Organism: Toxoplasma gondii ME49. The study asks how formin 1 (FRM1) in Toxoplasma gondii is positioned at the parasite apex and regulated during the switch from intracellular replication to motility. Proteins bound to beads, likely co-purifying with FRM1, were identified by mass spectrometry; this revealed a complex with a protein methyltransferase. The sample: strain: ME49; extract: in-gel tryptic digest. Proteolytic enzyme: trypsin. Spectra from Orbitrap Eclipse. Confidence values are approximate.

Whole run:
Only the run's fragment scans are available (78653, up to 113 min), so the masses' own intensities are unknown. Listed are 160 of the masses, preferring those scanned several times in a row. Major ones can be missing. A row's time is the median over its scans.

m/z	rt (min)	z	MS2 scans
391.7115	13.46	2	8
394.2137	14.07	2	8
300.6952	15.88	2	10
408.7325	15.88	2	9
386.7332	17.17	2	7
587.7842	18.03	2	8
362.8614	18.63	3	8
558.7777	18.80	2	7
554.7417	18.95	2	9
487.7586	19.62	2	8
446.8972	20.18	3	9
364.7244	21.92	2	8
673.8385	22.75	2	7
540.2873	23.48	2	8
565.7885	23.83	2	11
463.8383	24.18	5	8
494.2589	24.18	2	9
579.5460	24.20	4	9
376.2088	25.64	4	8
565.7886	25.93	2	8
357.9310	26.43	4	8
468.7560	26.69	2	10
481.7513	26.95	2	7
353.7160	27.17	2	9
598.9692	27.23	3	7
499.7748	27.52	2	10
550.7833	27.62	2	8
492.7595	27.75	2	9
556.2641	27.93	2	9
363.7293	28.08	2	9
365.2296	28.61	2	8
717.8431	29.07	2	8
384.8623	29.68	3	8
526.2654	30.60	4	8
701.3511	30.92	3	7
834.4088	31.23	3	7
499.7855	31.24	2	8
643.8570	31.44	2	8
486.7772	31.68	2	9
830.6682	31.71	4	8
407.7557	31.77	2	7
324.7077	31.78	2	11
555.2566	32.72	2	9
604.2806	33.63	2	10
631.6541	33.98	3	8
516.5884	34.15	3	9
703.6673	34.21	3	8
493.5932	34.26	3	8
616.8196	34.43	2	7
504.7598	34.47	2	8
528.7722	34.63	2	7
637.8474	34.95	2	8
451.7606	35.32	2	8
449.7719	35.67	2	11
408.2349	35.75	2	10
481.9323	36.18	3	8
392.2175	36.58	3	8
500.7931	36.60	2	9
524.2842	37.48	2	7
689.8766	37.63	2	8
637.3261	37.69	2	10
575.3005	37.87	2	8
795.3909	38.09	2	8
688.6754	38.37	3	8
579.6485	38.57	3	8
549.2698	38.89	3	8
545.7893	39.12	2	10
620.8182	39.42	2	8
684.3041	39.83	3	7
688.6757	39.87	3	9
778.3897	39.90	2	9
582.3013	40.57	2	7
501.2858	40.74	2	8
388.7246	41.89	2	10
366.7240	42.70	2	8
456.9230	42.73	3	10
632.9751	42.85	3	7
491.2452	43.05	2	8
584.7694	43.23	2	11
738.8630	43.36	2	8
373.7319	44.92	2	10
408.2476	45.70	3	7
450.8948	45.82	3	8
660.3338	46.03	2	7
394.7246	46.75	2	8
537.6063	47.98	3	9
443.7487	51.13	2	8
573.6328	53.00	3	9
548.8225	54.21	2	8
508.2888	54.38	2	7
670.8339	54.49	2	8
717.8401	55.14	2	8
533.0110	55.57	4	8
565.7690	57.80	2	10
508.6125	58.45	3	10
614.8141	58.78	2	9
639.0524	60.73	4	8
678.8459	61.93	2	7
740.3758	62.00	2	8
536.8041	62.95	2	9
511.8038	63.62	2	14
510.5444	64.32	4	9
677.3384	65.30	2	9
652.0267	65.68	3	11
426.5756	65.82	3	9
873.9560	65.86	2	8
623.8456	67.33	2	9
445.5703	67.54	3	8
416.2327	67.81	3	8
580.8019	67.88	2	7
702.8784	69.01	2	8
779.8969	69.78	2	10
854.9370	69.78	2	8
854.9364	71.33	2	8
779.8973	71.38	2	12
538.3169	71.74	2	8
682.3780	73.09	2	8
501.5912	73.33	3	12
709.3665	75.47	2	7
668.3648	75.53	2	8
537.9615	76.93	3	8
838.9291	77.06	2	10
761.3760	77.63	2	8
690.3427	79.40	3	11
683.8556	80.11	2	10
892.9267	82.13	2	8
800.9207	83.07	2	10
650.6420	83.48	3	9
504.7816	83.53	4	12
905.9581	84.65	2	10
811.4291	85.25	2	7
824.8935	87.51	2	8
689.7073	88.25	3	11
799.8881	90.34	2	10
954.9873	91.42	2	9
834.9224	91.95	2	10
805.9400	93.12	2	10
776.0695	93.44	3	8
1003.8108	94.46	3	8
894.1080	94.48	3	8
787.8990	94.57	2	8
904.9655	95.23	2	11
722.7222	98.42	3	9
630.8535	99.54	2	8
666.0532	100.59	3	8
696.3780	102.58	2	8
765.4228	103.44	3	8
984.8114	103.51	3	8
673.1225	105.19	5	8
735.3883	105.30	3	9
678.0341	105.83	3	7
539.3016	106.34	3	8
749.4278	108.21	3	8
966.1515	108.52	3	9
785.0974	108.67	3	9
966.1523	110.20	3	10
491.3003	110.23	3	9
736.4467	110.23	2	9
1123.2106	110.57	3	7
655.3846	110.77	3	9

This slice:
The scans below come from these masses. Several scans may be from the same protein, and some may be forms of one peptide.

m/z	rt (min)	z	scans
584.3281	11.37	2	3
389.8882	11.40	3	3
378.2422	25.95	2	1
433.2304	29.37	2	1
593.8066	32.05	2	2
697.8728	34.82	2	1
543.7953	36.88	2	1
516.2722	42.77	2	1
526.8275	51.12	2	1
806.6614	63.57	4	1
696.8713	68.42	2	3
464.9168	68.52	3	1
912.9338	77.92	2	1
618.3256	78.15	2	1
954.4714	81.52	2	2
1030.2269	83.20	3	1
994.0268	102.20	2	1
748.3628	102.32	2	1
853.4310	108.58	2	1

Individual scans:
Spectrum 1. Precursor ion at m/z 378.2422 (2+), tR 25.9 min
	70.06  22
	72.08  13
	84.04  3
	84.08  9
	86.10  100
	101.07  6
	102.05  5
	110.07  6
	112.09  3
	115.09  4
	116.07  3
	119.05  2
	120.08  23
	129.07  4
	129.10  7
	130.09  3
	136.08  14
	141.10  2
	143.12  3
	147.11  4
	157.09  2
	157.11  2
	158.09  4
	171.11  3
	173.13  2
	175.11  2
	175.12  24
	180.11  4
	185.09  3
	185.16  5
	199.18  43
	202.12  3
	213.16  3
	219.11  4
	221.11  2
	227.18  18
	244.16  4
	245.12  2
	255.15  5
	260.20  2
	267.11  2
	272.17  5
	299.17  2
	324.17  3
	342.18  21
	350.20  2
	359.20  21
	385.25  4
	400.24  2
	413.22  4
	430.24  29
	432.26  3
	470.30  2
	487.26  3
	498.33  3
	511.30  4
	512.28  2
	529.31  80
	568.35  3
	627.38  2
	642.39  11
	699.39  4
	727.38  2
Potential peptides:
1) LLVAPSR	90%
Labelled peaks:
- 70.06: imm(P)
- 72.08: imm(V)
- 86.10: imm(L/I)
- 112.09: imm(R-NH3)
- 143.12: int VA-CO
- 157.11: y1-H2O+
- 158.09: y1-NH3+
- 171.11: int VA
- 175.12: y1+
- 185.09: int PS
- 185.16: int LV-CO
- 199.18: a2+
- 213.16: int LV
- 227.18: b2+
- 245.12: y2-NH3+
- 342.18: y3-NH3+
- 359.20: y3+
- 413.22: y4-NH3+
- 430.24: y4+
- 511.30: y5-H2O+
- 512.28: y5-NH3+
- 529.31: y5+
- 642.39: y6+

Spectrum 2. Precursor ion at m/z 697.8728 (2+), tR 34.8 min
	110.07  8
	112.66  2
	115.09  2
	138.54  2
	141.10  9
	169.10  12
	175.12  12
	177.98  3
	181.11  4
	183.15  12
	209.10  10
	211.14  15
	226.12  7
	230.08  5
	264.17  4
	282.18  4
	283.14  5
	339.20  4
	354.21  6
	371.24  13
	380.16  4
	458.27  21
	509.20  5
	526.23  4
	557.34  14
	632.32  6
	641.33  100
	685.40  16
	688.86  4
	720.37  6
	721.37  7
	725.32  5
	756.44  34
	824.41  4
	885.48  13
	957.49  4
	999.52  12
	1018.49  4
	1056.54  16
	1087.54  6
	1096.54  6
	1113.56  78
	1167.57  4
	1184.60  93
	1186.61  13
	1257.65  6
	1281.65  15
Potential peptides:
1) LPAGGNEAQVSPVR	99%
Labelled peaks:
- 141.10: int PA-CO
- 169.10: int PA
- 175.12: y1+
- 183.15: a2+
- 211.14: b2+
- 226.12: int PAG
- 264.17: b3-H2O+
- 282.18: b3+
- 283.14: int PAGG
- 339.20: b4+
- 354.21: y3-NH3+
- 371.24: y3+
- 458.27: y4+
- 557.34: y5+
- 632.32: y13-H2O++
- 641.33: y13++
- 685.40: y6+
- 688.86: precursor-H2O++
- 756.44: y7+
- 885.48: y8+
- 999.52: y9+
- 1056.54: y10+
- 1096.54: y11-NH3+
- 1113.56: y11+
- 1167.57: y12-NH3+
- 1184.60: y12+
- 1281.65: y13+

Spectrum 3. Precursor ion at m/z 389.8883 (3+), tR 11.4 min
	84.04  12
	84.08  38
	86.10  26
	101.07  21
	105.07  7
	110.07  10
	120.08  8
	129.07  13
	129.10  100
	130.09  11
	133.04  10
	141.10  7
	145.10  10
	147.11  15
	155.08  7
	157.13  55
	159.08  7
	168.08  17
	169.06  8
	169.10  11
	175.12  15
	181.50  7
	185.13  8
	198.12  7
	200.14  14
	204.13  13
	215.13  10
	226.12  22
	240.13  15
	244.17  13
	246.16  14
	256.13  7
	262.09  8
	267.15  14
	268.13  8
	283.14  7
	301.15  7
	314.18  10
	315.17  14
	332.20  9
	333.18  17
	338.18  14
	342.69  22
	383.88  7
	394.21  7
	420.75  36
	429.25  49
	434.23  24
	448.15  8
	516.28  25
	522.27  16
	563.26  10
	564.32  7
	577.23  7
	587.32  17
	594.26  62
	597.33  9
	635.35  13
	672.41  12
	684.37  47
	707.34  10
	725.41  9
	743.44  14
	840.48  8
Potential peptides:
1) QGVAKPASPQGK	99%
Labelled peaks:
- 84.04: imm(Q-NH3)
- 84.08: imm(K-NH3)
- 101.07: a1+
- 129.10: y1-H2O+
- 130.09: y1-NH3+
- 147.11: y1+
- 168.08: b2-H2O+
- 169.06: b2-NH3+
- 204.13: y2+
- 215.13: y4++
- 256.13: int PAS
- 267.15: b3-H2O+
- 268.13: b3-NH3+
- 283.14: int PQG
- 314.18: y3-H2O+
- 315.17: y3-NH3+
- 332.20: y3+
- 338.18: b4-H2O+
- 342.69: y7++
- 383.88: precursor-H2O+++
- 429.25: y4+
- 516.28: y5+
- 564.32: b6-NH3+
- 587.32: y6+
- 635.35: b7-NH3+
- 684.37: y7+

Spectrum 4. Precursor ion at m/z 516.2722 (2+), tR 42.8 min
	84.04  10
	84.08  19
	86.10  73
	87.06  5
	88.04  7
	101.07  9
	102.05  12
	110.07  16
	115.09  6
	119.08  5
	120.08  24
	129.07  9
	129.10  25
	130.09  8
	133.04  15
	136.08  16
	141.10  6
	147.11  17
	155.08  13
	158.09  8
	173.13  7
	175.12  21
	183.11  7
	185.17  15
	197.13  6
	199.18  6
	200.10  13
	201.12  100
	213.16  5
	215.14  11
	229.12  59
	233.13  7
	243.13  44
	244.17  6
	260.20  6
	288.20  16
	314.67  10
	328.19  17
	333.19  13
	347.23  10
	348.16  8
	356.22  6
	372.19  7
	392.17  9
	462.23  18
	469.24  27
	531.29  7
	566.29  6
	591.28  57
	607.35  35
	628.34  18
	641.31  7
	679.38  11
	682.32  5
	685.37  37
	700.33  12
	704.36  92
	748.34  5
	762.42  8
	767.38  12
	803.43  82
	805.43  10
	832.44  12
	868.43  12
Potential peptides:
1) DIVLEEASR	99%
Labelled peaks:
- 84.04: imm(E-H2O)
- 86.10: imm(L/I)
- 88.04: a1+
- 102.05: imm(E)
- 158.09: y1-NH3+
- 175.12: y1+
- 185.17: int IV-CO
- 201.12: a2+
- 213.16: int IV
- 215.14: int LE-CO
- 229.12: b2+
- 243.13: int LE
- 328.19: b3+
- 333.19: y3+
- 462.23: y4+
- 591.28: y5+
- 704.36: y6+
- 803.43: y7+

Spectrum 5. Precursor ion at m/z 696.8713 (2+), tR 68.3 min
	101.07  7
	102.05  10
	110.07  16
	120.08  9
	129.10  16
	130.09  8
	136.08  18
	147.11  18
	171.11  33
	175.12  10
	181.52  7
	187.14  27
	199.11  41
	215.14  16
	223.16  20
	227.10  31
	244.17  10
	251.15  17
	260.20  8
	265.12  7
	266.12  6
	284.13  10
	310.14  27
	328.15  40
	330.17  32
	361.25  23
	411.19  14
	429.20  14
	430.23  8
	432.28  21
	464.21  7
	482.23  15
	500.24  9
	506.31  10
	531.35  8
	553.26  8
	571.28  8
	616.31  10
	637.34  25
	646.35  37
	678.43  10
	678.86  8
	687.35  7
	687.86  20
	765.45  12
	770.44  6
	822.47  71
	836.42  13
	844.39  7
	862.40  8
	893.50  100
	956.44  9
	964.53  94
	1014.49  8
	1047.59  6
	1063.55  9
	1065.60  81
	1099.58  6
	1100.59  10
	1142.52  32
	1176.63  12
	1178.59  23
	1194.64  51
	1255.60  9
Potential peptides:
1) TPETAAGSFVATLK	99%
Labelled peaks:
- 102.05: imm(E)
- 120.08: imm(F)
- 129.10: y1-H2O+
- 130.09: y1-NH3+
- 147.11: y1+
- 171.11: a2+
- 187.14: int TL-CO
- 199.11: b2+
- 215.14: int TL
- 227.10: int PE
- 260.20: y2+
- 310.14: b3-H2O+
- 328.15: b3+
- 361.25: y3+
- 411.19: b4-H2O+
- 429.20: b4+
- 432.28: y4+
- 482.23: b5-H2O+
- 500.24: b5+
- 531.35: y5+
- 553.26: b6-H2O+
- 571.28: b6+
- 637.34: y13-H2O++
- 646.35: y13++
- 678.43: y6+
- 687.86: precursor-H2O++
- 765.45: y7+
- 822.47: y8+
- 844.39: b9-H2O+
- 862.40: b9+
- 1014.49: b11-H2O+
- 1047.59: y11-H2O+
- 1065.60: y11+
- 1176.63: y12-H2O+
- 1194.64: y12+

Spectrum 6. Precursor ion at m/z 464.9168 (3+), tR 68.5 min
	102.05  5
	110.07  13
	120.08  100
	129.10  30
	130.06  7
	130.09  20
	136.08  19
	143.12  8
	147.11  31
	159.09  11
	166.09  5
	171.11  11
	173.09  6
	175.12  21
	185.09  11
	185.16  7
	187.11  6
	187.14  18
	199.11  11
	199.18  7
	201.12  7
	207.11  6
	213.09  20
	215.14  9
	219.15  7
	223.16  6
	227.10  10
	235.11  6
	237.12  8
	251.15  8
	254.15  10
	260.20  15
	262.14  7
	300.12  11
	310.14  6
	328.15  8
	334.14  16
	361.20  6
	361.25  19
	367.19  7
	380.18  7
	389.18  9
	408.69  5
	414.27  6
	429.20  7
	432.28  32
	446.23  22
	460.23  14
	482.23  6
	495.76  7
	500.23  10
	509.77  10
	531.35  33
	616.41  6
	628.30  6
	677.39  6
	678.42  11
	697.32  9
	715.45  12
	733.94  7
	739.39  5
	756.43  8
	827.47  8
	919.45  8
The same neutral mass as scan 5, at another charge and at about the same time. The peaks in common include that scan's b4+, b5+, y1+, y2+, y3+, y4+, y5+ and y6+.
Potential peptides:
1) TPETAAGSFVATLK	99%
Labelled peaks:
- 102.05: imm(E)
- 120.08: imm(F)
- 129.10: y1-H2O+
- 130.09: y1-NH3+
- 147.11: y1+
- 171.11: a2+
- 173.09: int TA
- 187.14: int TL-CO
- 199.11: b2+
- 207.11: int SF-CO
- 215.14: int TL
- 227.10: int PE
- 235.11: int SF
- 260.20: y2+
- 310.14: b3-H2O+
- 328.15: b3+
- 361.25: y3+
- 414.27: y4-H2O+
- 429.20: b4+
- 432.28: y4+
- 482.23: b5-H2O+
- 500.23: b5+
- 531.35: y5+
- 628.30: b7+
- 678.42: y6+
- 697.32: b8-H2O+

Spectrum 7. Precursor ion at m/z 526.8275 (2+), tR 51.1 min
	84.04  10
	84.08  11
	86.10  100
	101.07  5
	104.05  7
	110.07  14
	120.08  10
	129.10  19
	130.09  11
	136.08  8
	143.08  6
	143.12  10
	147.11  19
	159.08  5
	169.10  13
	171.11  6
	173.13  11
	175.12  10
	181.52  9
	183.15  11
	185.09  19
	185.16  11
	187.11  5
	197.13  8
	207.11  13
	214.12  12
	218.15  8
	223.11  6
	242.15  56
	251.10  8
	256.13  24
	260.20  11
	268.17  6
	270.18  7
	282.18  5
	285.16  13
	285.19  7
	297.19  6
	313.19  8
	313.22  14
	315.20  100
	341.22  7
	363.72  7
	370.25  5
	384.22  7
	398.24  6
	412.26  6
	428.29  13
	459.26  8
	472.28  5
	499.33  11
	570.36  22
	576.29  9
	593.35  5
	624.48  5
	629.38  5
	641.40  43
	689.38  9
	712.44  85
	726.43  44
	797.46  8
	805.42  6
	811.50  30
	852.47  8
Potential peptides:
1) AGLVAAAALPAK	99%
Labelled peaks:
- 84.08: imm(K-NH3)
- 86.10: imm(L/I)
- 101.07: a2+
- 129.10: y1-H2O+
- 130.09: y1-NH3+
- 143.08: int AA
- 143.12: int GL-CO
- 147.11: y1+
- 169.10: int PA
- 171.11: int GL
- 214.12: int AAA
- 218.15: y2+
- 242.15: b3+
- 270.18: int GLV
- 282.18: int ALP
- 285.16: int AAAA
- 297.19: y3-H2O+
- 313.19: int VAAA
- 313.22: a4+
- 315.20: y3+
- 341.22: b4+
- 412.26: b5+
- 428.29: y4+
- 499.33: y5+
- 570.36: y6+
- 641.40: y7+
- 712.44: y8+
- 811.50: y9+

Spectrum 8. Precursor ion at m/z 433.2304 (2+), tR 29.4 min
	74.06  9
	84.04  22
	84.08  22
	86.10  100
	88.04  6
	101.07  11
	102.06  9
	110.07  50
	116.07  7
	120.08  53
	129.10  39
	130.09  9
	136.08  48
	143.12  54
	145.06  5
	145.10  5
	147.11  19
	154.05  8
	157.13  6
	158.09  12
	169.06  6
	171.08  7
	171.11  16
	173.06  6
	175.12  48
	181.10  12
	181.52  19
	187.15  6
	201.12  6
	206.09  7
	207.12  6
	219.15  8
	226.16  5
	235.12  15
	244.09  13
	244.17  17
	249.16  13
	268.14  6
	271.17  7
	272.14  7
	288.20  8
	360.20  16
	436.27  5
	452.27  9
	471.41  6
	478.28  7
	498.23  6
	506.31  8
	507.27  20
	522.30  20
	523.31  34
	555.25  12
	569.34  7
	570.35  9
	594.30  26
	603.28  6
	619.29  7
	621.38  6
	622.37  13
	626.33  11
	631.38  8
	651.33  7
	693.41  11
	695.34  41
Potential peptides:
1) GLTSFANR	99%
Labelled peaks:
- 74.06: imm(T)
- 86.10: imm(L/I)
- 120.08: imm(F)
- 143.12: a2+
- 158.09: y1-NH3+
- 171.11: b2+
- 175.12: y1+
- 244.17: a3+
- 272.14: y2-NH3+
- 360.20: y3+
- 507.27: y4+
- 594.30: y5+
- 695.34: y6+

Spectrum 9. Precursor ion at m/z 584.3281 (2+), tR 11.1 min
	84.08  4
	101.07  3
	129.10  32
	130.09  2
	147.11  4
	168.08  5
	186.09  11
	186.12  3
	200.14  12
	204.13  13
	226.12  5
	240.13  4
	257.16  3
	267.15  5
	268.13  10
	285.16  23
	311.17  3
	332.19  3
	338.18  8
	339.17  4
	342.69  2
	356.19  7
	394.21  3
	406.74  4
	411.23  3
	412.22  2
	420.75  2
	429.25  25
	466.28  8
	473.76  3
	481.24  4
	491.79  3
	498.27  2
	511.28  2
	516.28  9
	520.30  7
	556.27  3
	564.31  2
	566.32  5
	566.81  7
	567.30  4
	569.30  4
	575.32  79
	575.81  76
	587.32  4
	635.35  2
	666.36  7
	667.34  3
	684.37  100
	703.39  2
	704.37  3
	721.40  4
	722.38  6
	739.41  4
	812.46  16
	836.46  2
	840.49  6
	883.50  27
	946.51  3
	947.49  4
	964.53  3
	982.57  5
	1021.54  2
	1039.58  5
The same neutral mass as scan 3, at another charge and at about the same time. Shared peaks include scan 3's y1+, y2+, y3+, y4+, y5+, y6+, y7+ and y7++.
Potential peptides:
1) QGVAKPASPQGK	99%
Labelled peaks:
- 84.08: imm(K-NH3)
- 101.07: a1+
- 129.10: y1-H2O+
- 130.09: y1-NH3+
- 147.11: y1+
- 168.08: b2-H2O+
- 186.09: b2+
- 186.12: y2-H2O+
- 200.14: int AK
- 204.13: y2+
- 226.12: int PQ
- 257.16: a3+
- 267.15: b3-H2O+
- 268.13: b3-NH3+
- 285.16: b3+
- 332.19: y3+
- 338.18: b4-H2O+
- 339.17: b4-NH3+
- 342.69: y7++
- 356.19: b4+
- 406.74: y8++
- 411.23: y4-H2O+
- 412.22: y4-NH3+
- 429.25: y4+
- 466.28: b5-H2O+
- 473.76: b10-H2O++
- 481.24: int PASPQ
- 491.79: y10++
- 498.27: y5-H2O+
- 511.28: b11++
- 516.28: y5+
- 520.30: y11++
- 564.31: b6-NH3+
- 569.30: y6-H2O+
- 575.32: precursor-H2O++
- 575.81: precursor-NH3++
- 587.32: y6+
- 635.35: b7-NH3+
- 666.36: y7-H2O+
- 667.34: y7-NH3+
- 684.37: y7+
- 721.40: b8-H2O+
- 722.38: b8-NH3+
- 739.41: b8+
- 812.46: y8+
- 836.46: b9+
- 883.50: y9+
- 946.51: b10-H2O+
- 947.49: b10-NH3+
- 964.53: b10+
- 982.57: y10+
- 1021.54: b11+
- 1039.58: y11+

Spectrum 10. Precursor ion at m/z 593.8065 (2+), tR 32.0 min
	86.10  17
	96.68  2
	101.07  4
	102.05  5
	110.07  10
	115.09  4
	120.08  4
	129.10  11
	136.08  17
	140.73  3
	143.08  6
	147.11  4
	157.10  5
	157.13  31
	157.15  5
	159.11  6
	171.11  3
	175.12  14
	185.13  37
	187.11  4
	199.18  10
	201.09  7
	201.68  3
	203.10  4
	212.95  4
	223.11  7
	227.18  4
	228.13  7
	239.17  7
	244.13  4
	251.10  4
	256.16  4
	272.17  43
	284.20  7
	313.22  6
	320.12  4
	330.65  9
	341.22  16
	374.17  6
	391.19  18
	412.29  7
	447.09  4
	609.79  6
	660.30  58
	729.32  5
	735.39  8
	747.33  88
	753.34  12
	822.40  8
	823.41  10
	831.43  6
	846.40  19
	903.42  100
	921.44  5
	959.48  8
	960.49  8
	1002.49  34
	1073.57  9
Potential peptides:
1) ALVGVSPGDSER	99%
Labelled peaks:
- 86.10: imm(L/I)
- 102.05: imm(E)
- 129.10: int VG-CO
- 157.10: int VG
- 157.13: a2+
- 159.11: int VS-CO
- 175.12: y1+
- 185.13: b2+
- 187.11: int VS
- 244.13: int GVS
- 256.16: int VGV
- 284.20: b3+
- 313.22: a4+
- 330.65: y6++
- 341.22: b4+
- 374.17: y7++
- 391.19: y3+
- 660.30: y6+
- 729.32: y7-H2O+
- 747.33: y7+
- 846.40: y8+
- 903.42: y9+
- 1002.49: y10+

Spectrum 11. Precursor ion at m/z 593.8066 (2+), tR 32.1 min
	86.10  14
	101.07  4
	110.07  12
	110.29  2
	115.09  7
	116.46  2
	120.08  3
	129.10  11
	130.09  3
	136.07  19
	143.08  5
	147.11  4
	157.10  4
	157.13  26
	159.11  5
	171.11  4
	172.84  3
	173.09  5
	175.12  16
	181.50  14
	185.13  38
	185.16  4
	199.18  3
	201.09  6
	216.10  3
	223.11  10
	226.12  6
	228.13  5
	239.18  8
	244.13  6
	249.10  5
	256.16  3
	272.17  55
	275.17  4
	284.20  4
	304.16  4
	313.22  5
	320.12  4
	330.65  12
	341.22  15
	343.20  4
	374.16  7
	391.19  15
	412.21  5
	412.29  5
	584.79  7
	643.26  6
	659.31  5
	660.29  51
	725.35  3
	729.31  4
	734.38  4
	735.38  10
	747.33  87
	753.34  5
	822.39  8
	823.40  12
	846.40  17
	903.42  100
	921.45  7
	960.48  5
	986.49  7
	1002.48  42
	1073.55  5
The same precursor as scan 10 and at about the same time. Shared peaks include scan 10's y3+, y6+, y6++, y7+, y7++, y8+, y9+ and y10+.
Potential peptides:
1) ALVGVSPGDSER	99%
Labelled peaks:
- 86.10: imm(L/I)
- 129.10: int VG-CO
- 157.10: int VG
- 157.13: a2+
- 175.12: y1+
- 185.13: b2+
- 226.12: int GVS-H2O
- 244.13: int GVS
- 256.16: int VGV
- 284.20: b3+
- 304.16: y2+
- 313.22: a4+
- 330.65: y6++
- 341.22: b4+
- 343.20: int VGVS
- 374.16: y7++
- 391.19: y3+
- 584.79: precursor-H2O++
- 643.26: y6-NH3+
- 660.29: y6+
- 729.31: y7-H2O+
- 747.33: y7+
- 846.40: y8+
- 903.42: y9+
- 1002.48: y10+

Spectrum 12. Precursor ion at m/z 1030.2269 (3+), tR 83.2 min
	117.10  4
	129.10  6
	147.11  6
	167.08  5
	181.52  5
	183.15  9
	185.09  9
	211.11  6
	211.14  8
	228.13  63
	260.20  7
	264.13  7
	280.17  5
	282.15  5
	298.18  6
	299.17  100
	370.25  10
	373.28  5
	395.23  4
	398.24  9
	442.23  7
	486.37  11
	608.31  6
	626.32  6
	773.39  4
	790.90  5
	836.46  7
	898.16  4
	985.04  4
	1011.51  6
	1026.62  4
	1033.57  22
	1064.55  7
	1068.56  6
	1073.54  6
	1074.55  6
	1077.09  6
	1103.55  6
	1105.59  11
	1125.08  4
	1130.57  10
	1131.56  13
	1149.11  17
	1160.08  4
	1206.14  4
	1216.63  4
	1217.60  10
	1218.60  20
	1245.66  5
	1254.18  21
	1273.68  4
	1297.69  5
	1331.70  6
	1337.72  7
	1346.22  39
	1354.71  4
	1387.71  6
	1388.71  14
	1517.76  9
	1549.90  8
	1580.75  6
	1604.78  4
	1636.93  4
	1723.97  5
Potential peptides:
1) VQAVPSPLSGSPSSASSPAAQRPASAVDLLIK	99%
Labelled peaks:
- 129.10: y1-H2O+
- 147.11: y1+
- 167.08: int PS-H2O
- 183.15: int PL-CO
- 185.09: int PS
- 211.11: b2-NH3+
- 211.14: int PL
- 228.13: b2+
- 260.20: y2+
- 280.17: int SPL-H2O
- 282.15: b3-NH3+
- 298.18: int SPL
- 299.17: b3+
- 370.25: a4+
- 373.28: y3+
- 395.23: int PSPL
- 398.24: b4+
- 442.23: int PLSGS
- 486.37: y4+
- 985.04: y20++
- 1026.62: y10+
- 1033.57: y21++
- 1068.56: y22-NH3++
- 1077.09: y22++
- 1105.59: y23++
- 1149.11: y24++
- 1245.66: y26-NH3++
- 1254.18: y26++
- 1297.69: y27++
- 1337.72: y28-NH3++
- 1346.22: y28++
- 1549.90: y15+
- 1636.93: y16+
- 1723.97: y17+
Likely also present: EDGPGSEGLSGPGFYLYTGR (2+), giving y9+ 1073.54, y10+ 1130.57, y11+ 1217.60, y13+ 1387.71

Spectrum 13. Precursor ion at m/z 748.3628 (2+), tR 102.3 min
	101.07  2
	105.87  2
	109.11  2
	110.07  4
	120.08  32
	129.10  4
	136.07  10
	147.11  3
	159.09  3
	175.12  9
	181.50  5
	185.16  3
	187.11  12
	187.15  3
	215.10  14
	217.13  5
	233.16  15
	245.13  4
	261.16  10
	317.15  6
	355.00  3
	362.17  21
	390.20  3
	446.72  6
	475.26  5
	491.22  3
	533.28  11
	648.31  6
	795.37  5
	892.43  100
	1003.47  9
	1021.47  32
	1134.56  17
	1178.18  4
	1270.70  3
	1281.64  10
Potential peptides:
1) DVFLEPFDTAWR	99%
Labelled peaks:
- 120.08: imm(F)
- 159.09: imm(W)
- 175.12: y1+
- 187.11: a2+
- 215.10: b2+
- 217.13: int PF-CO
- 233.16: int FL-CO
- 245.13: int PF
- 261.16: int FL
- 362.17: b3+
- 390.20: int FLE
- 446.72: y7++
- 475.26: b4+
- 533.28: y4+
- 648.31: y5+
- 795.37: y6+
- 892.43: y7+
- 1003.47: y8-H2O+
- 1021.47: y8+
- 1134.56: y9+
- 1281.64: y10+

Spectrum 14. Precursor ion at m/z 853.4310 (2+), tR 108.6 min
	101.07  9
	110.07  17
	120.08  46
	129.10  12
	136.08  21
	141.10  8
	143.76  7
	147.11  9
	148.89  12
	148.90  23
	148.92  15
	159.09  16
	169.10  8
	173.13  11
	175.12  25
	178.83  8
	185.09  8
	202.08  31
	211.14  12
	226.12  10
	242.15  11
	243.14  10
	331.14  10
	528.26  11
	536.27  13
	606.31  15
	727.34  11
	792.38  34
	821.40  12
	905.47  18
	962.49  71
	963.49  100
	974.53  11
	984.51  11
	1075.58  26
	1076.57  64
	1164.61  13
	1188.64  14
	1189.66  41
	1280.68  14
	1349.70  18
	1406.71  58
Potential peptides:
1) SNVGC[Carbamidomethyl]LLGLWASC[Carbamidomethyl]LR	99%
Labelled peaks:
- 159.09: imm(W)
- 175.12: y1+
- 202.08: b2+
- 331.14: int GC[Carbamidomethyl]L
- 606.31: y5+
- 727.34: b7-NH3+
- 792.38: y6+
- 905.47: y7+
- 962.49: y8+
- 1075.58: y9+
- 1188.64: y10+

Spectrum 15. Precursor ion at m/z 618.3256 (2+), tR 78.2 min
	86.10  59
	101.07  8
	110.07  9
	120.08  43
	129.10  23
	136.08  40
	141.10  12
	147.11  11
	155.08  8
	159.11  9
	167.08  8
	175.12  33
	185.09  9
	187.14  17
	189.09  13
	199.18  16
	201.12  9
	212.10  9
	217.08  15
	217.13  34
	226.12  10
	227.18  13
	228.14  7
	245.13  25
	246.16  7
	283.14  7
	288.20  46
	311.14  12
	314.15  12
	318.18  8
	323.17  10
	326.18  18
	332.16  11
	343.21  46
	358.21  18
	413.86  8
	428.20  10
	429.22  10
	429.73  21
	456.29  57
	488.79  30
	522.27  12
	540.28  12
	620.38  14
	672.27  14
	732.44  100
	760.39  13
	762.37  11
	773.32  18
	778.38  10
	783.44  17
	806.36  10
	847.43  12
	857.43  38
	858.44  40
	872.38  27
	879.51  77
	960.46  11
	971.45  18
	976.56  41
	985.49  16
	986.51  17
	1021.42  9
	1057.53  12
Potential peptides:
1) GDSPFLYLPAR	99%
Labelled peaks:
- 86.10: imm(L/I)
- 120.08: imm(F)
- 136.08: imm(Y)
- 167.08: int SP-H2O
- 175.12: y1+
- 185.09: int SP
- 217.13: int PF-CO
- 245.13: int PF
- 246.16: y2+
- 314.15: int SPF-H2O
- 326.18: y3-NH3+
- 332.16: int SPF
- 343.21: y3+
- 358.21: y6-NH3++
- 456.29: y4+
- 488.79: y8++
- 732.44: y6+
- 879.51: y7+
- 976.56: y8+
Likely also present: LIAPPQYVVVTSC[Carbamidomethyl]YDK (3+), giving y1+ 147.11, b2+ 227.18, b6+ 620.38, y5+ 672.27, y6+ 773.32, b7+ 783.44, y7+ 872.38, y8+ 971.45

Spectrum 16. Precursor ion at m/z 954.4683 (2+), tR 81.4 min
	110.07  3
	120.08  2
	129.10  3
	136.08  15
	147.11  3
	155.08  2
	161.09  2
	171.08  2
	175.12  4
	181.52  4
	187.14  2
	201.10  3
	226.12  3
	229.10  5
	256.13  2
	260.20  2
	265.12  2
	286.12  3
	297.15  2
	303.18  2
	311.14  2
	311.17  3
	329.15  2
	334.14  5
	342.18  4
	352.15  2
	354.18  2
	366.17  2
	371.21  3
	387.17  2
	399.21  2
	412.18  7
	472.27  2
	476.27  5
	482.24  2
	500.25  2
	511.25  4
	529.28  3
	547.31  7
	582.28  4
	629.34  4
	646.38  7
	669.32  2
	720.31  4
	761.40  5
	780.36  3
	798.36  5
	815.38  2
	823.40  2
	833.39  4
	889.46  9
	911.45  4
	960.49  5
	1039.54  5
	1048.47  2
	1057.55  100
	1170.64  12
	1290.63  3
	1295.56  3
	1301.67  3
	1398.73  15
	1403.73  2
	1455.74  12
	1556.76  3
Potential peptides:
1) TSYTGPMLPAGADVASELK	90%
Labelled peaks:
- 129.10: y1-H2O+
- 136.08: imm(Y)
- 147.11: y1+
- 155.08: int GP
- 161.09: a2+
- 171.08: b2-H2O+
- 201.10: int PM-CO
- 226.12: int PAG
- 229.10: int PM
- 256.13: int TGP
- 260.20: y2+
- 265.12: int YT
- 297.15: int PAGA
- 334.14: b3-H2O+
- 342.18: int PML
- 352.15: b3+
- 399.21: int GPML
- 412.18: int PAGAD
- 476.27: y4+
- 511.25: int PAGADV
- 529.28: y11++
- 547.31: y5+
- 629.34: y6-NH3+
- 646.38: y6+
- 720.31: b7-H2O+
- 761.40: y7+
- 833.39: b8-H2O+
- 889.46: y9+
- 960.49: y10+
- 1039.54: y11-H2O+
- 1057.55: y11+
- 1170.64: y12+
- 1301.67: y13+
- 1398.73: y14+
- 1455.74: y15+

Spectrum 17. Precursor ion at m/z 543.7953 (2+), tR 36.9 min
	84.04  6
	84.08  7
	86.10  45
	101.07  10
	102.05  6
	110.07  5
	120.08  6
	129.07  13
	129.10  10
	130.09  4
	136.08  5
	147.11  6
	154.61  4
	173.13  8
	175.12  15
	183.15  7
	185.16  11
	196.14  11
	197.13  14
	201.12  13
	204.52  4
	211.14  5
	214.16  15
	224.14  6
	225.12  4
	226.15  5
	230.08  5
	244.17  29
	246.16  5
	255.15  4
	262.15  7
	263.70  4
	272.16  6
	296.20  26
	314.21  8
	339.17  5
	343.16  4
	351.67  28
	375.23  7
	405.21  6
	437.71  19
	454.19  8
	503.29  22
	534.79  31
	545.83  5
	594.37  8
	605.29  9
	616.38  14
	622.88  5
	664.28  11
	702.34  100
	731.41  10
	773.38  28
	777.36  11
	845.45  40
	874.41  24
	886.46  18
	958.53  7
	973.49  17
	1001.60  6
Potential peptides:
1) LSLAPAETER	99%
Labelled peaks:
- 84.04: imm(E-H2O)
- 86.10: imm(L/I)
- 102.05: imm(E)
- 173.13: a2+
- 175.12: y1+
- 201.12: b2+
- 272.16: int SLA
- 296.20: b3-H2O+
- 314.21: b3+
- 343.16: y6-NH3++
- 351.67: y6++
- 405.21: y3+
- 534.79: precursor-H2O++
- 605.29: y5+
- 702.34: y6+
- 773.38: y7+
- 886.46: y8+
- 973.49: y9+

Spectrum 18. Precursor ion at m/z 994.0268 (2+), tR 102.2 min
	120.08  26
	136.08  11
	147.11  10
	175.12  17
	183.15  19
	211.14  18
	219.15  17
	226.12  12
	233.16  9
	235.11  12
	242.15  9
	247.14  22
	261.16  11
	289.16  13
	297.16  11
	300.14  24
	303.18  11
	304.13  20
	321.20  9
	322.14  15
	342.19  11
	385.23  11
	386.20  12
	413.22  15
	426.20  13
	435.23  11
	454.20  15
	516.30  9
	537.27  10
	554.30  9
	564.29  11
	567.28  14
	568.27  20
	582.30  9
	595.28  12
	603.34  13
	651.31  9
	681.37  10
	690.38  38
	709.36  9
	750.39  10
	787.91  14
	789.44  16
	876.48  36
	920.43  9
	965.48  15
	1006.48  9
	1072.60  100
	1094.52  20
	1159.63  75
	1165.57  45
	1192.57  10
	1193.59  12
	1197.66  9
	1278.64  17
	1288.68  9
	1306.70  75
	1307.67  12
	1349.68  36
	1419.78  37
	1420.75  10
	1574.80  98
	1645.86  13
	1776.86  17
Potential peptides:
1) VFSSFLFSPVSVSSLQQK	99%
Labelled peaks:
- 120.08: imm(F)
- 147.11: y1+
- 219.15: a2+
- 233.16: int FL-CO
- 235.11: int FS
- 242.15: int LQ
- 247.14: b2+
- 261.16: int FL
- 304.13: int FSS-H2O
- 322.14: int FSS
- 386.20: y3-NH3+
- 435.23: int SSFL
- 568.27: b5+
- 603.34: y5+
- 681.37: b6+
- 690.38: y6+
- 789.44: y7+
- 876.48: y8+
- 1072.60: y10+
- 1159.63: y11+
- 1288.68: y12-H2O+
- 1306.70: y12+
- 1419.78: y13+

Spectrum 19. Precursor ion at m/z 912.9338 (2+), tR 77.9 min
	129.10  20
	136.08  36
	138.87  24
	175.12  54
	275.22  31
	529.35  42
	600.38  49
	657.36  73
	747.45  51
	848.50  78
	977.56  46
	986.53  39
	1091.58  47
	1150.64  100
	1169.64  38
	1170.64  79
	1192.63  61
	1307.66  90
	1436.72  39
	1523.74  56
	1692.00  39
Potential peptides:
1) SDVSEDTNETFALLQR	99%
Labelled peaks:
- 175.12: y1+
- 529.35: y4+
- 600.38: y5+
- 747.45: y6+
- 848.50: y7+
- 977.56: y8+
- 1091.58: y9+
- 1192.63: y10+
- 1307.66: y11+
- 1436.72: y12+
- 1523.74: y13+

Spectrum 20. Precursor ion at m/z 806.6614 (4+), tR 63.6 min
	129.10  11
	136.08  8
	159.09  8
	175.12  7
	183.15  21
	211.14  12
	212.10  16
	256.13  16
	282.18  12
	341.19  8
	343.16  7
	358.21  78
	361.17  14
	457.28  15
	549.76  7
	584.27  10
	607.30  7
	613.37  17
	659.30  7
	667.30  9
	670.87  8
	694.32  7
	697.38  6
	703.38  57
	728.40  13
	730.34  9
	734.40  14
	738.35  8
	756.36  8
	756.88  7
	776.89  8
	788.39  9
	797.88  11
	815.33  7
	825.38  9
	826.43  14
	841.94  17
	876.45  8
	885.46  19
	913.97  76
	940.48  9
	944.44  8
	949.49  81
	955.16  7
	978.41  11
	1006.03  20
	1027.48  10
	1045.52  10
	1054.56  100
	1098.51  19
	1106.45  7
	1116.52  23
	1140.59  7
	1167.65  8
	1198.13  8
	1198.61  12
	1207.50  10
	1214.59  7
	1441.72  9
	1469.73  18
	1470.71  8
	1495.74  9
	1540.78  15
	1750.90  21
Potential peptides:
1) SSVSPNSAVDTAPLAGSSQGSRPATAVDGVVPNK	99%
Labelled peaks:
- 129.10: y1-H2O+
- 183.15: int PL-CO
- 211.14: int PL
- 212.10: int PN
- 256.13: b3-H2O+
- 282.18: int APL
- 341.19: y3-NH3+
- 343.16: b4-H2O+
- 358.21: y3+
- 361.17: b4+
- 457.28: y4+
- 584.27: int PNSAVD
- 613.37: y6+
- 659.30: b7+
- 697.38: y14-NH3++
- 703.38: y22+++
- 728.40: y7+
- 730.34: b8+
- 734.40: y15++
- 841.94: y17++
- 876.45: y18-H2O++
- 885.46: y18++
- 913.97: y19++
- 940.48: y20-H2O++
- 944.44: b10+
- 949.49: y20++
- 955.16: y30+++
- 1006.03: y21++
- 1027.48: b11-H2O+
- 1054.56: y22++
- 1098.51: b12-H2O+
- 1116.52: b12+
- 1140.59: y24++
- 1167.65: y12+
- 1198.13: y25++

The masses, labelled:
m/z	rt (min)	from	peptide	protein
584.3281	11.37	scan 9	QGVAKPASPQGK	Transporter, major facilitator family protein (A0A125YJT1)
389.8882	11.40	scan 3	QGVAKPASPQGK	Transporter, major facilitator family protein (A0A125YJT1)
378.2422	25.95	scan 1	LLVAPSR	Uncharacterized protein (S8GH61)
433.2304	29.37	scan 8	GLTSFANR	Uncharacterized protein (S8GH61)
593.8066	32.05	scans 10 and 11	ALVGVSPGDSER	Uncharacterized protein (S8GH61)
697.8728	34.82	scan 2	LPAGGNEAQVSPVR	Uncharacterized protein (S8GH61)
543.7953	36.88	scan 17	LSLAPAETER	Uncharacterized protein (S8GH61)
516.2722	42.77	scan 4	DIVLEEASR	Uncharacterized protein (S8GH61)
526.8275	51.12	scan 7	AGLVAAAALPAK	Uncharacterized protein (S8GH61)
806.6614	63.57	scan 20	SSVSPNSAVDTAPLAGSSQGSRPATAVDGVVPNK	Transporter, major facilitator family protein (A0A125YJT1)
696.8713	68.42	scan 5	TPETAAGSFVATLK	Transporter, major facilitator family protein (A0A125YJT1)
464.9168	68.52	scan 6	TPETAAGSFVATLK	Transporter, major facilitator family protein (A0A125YJT1)
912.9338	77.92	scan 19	SDVSEDTNETFALLQR	Uncharacterized protein (S8GH61)
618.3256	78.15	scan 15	GDSPFLYLPAR	Uncharacterized protein (S8GH61)
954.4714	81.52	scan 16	TSYTGPMLPAGADVASELK	Transporter, major facilitator family protein (A0A125YJT1)
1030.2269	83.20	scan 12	VQAVPSPLSGSPSSASSPAAQRPASAVDLLIK	Uncharacterized protein (S8GH61)
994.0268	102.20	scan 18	VFSSFLFSPVSVSSLQQK	Uncharacterized protein (S8GH61)
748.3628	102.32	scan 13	DVFLEPFDTAWR	Uncharacterized protein (S8GH61)
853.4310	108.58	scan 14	SNVGC[Carbamidomethyl]LLGLWASC[Carbamidomethyl]LR	Uncharacterized protein (S8GH61)

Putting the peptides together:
- Scans 1, 2, 4, 7, 8, 10, 11, 12, 13, 14, 15, 17, 18 and 19: 13 peptides of Uncharacterized protein (TGME49_213300, S8GH61). These scans cover residues 430-461, 1196-1202, 1651-1659, 1721-1732, 1779-1793, 1799-1808, 2691-2706, 2714-2721, 3065-3076, 4158-4168, 4185-4202, 4474-4485 and 4630-4643 of its 4986 residues.
- Scans 3, 5, 6, 9, 16 and 20: 4 peptides of Transporter, major facilitator family protein (TGME49_320020, A0A125YJT1). These scans cover residues 23-68, 315-333 and 357-370 of its 588 residues.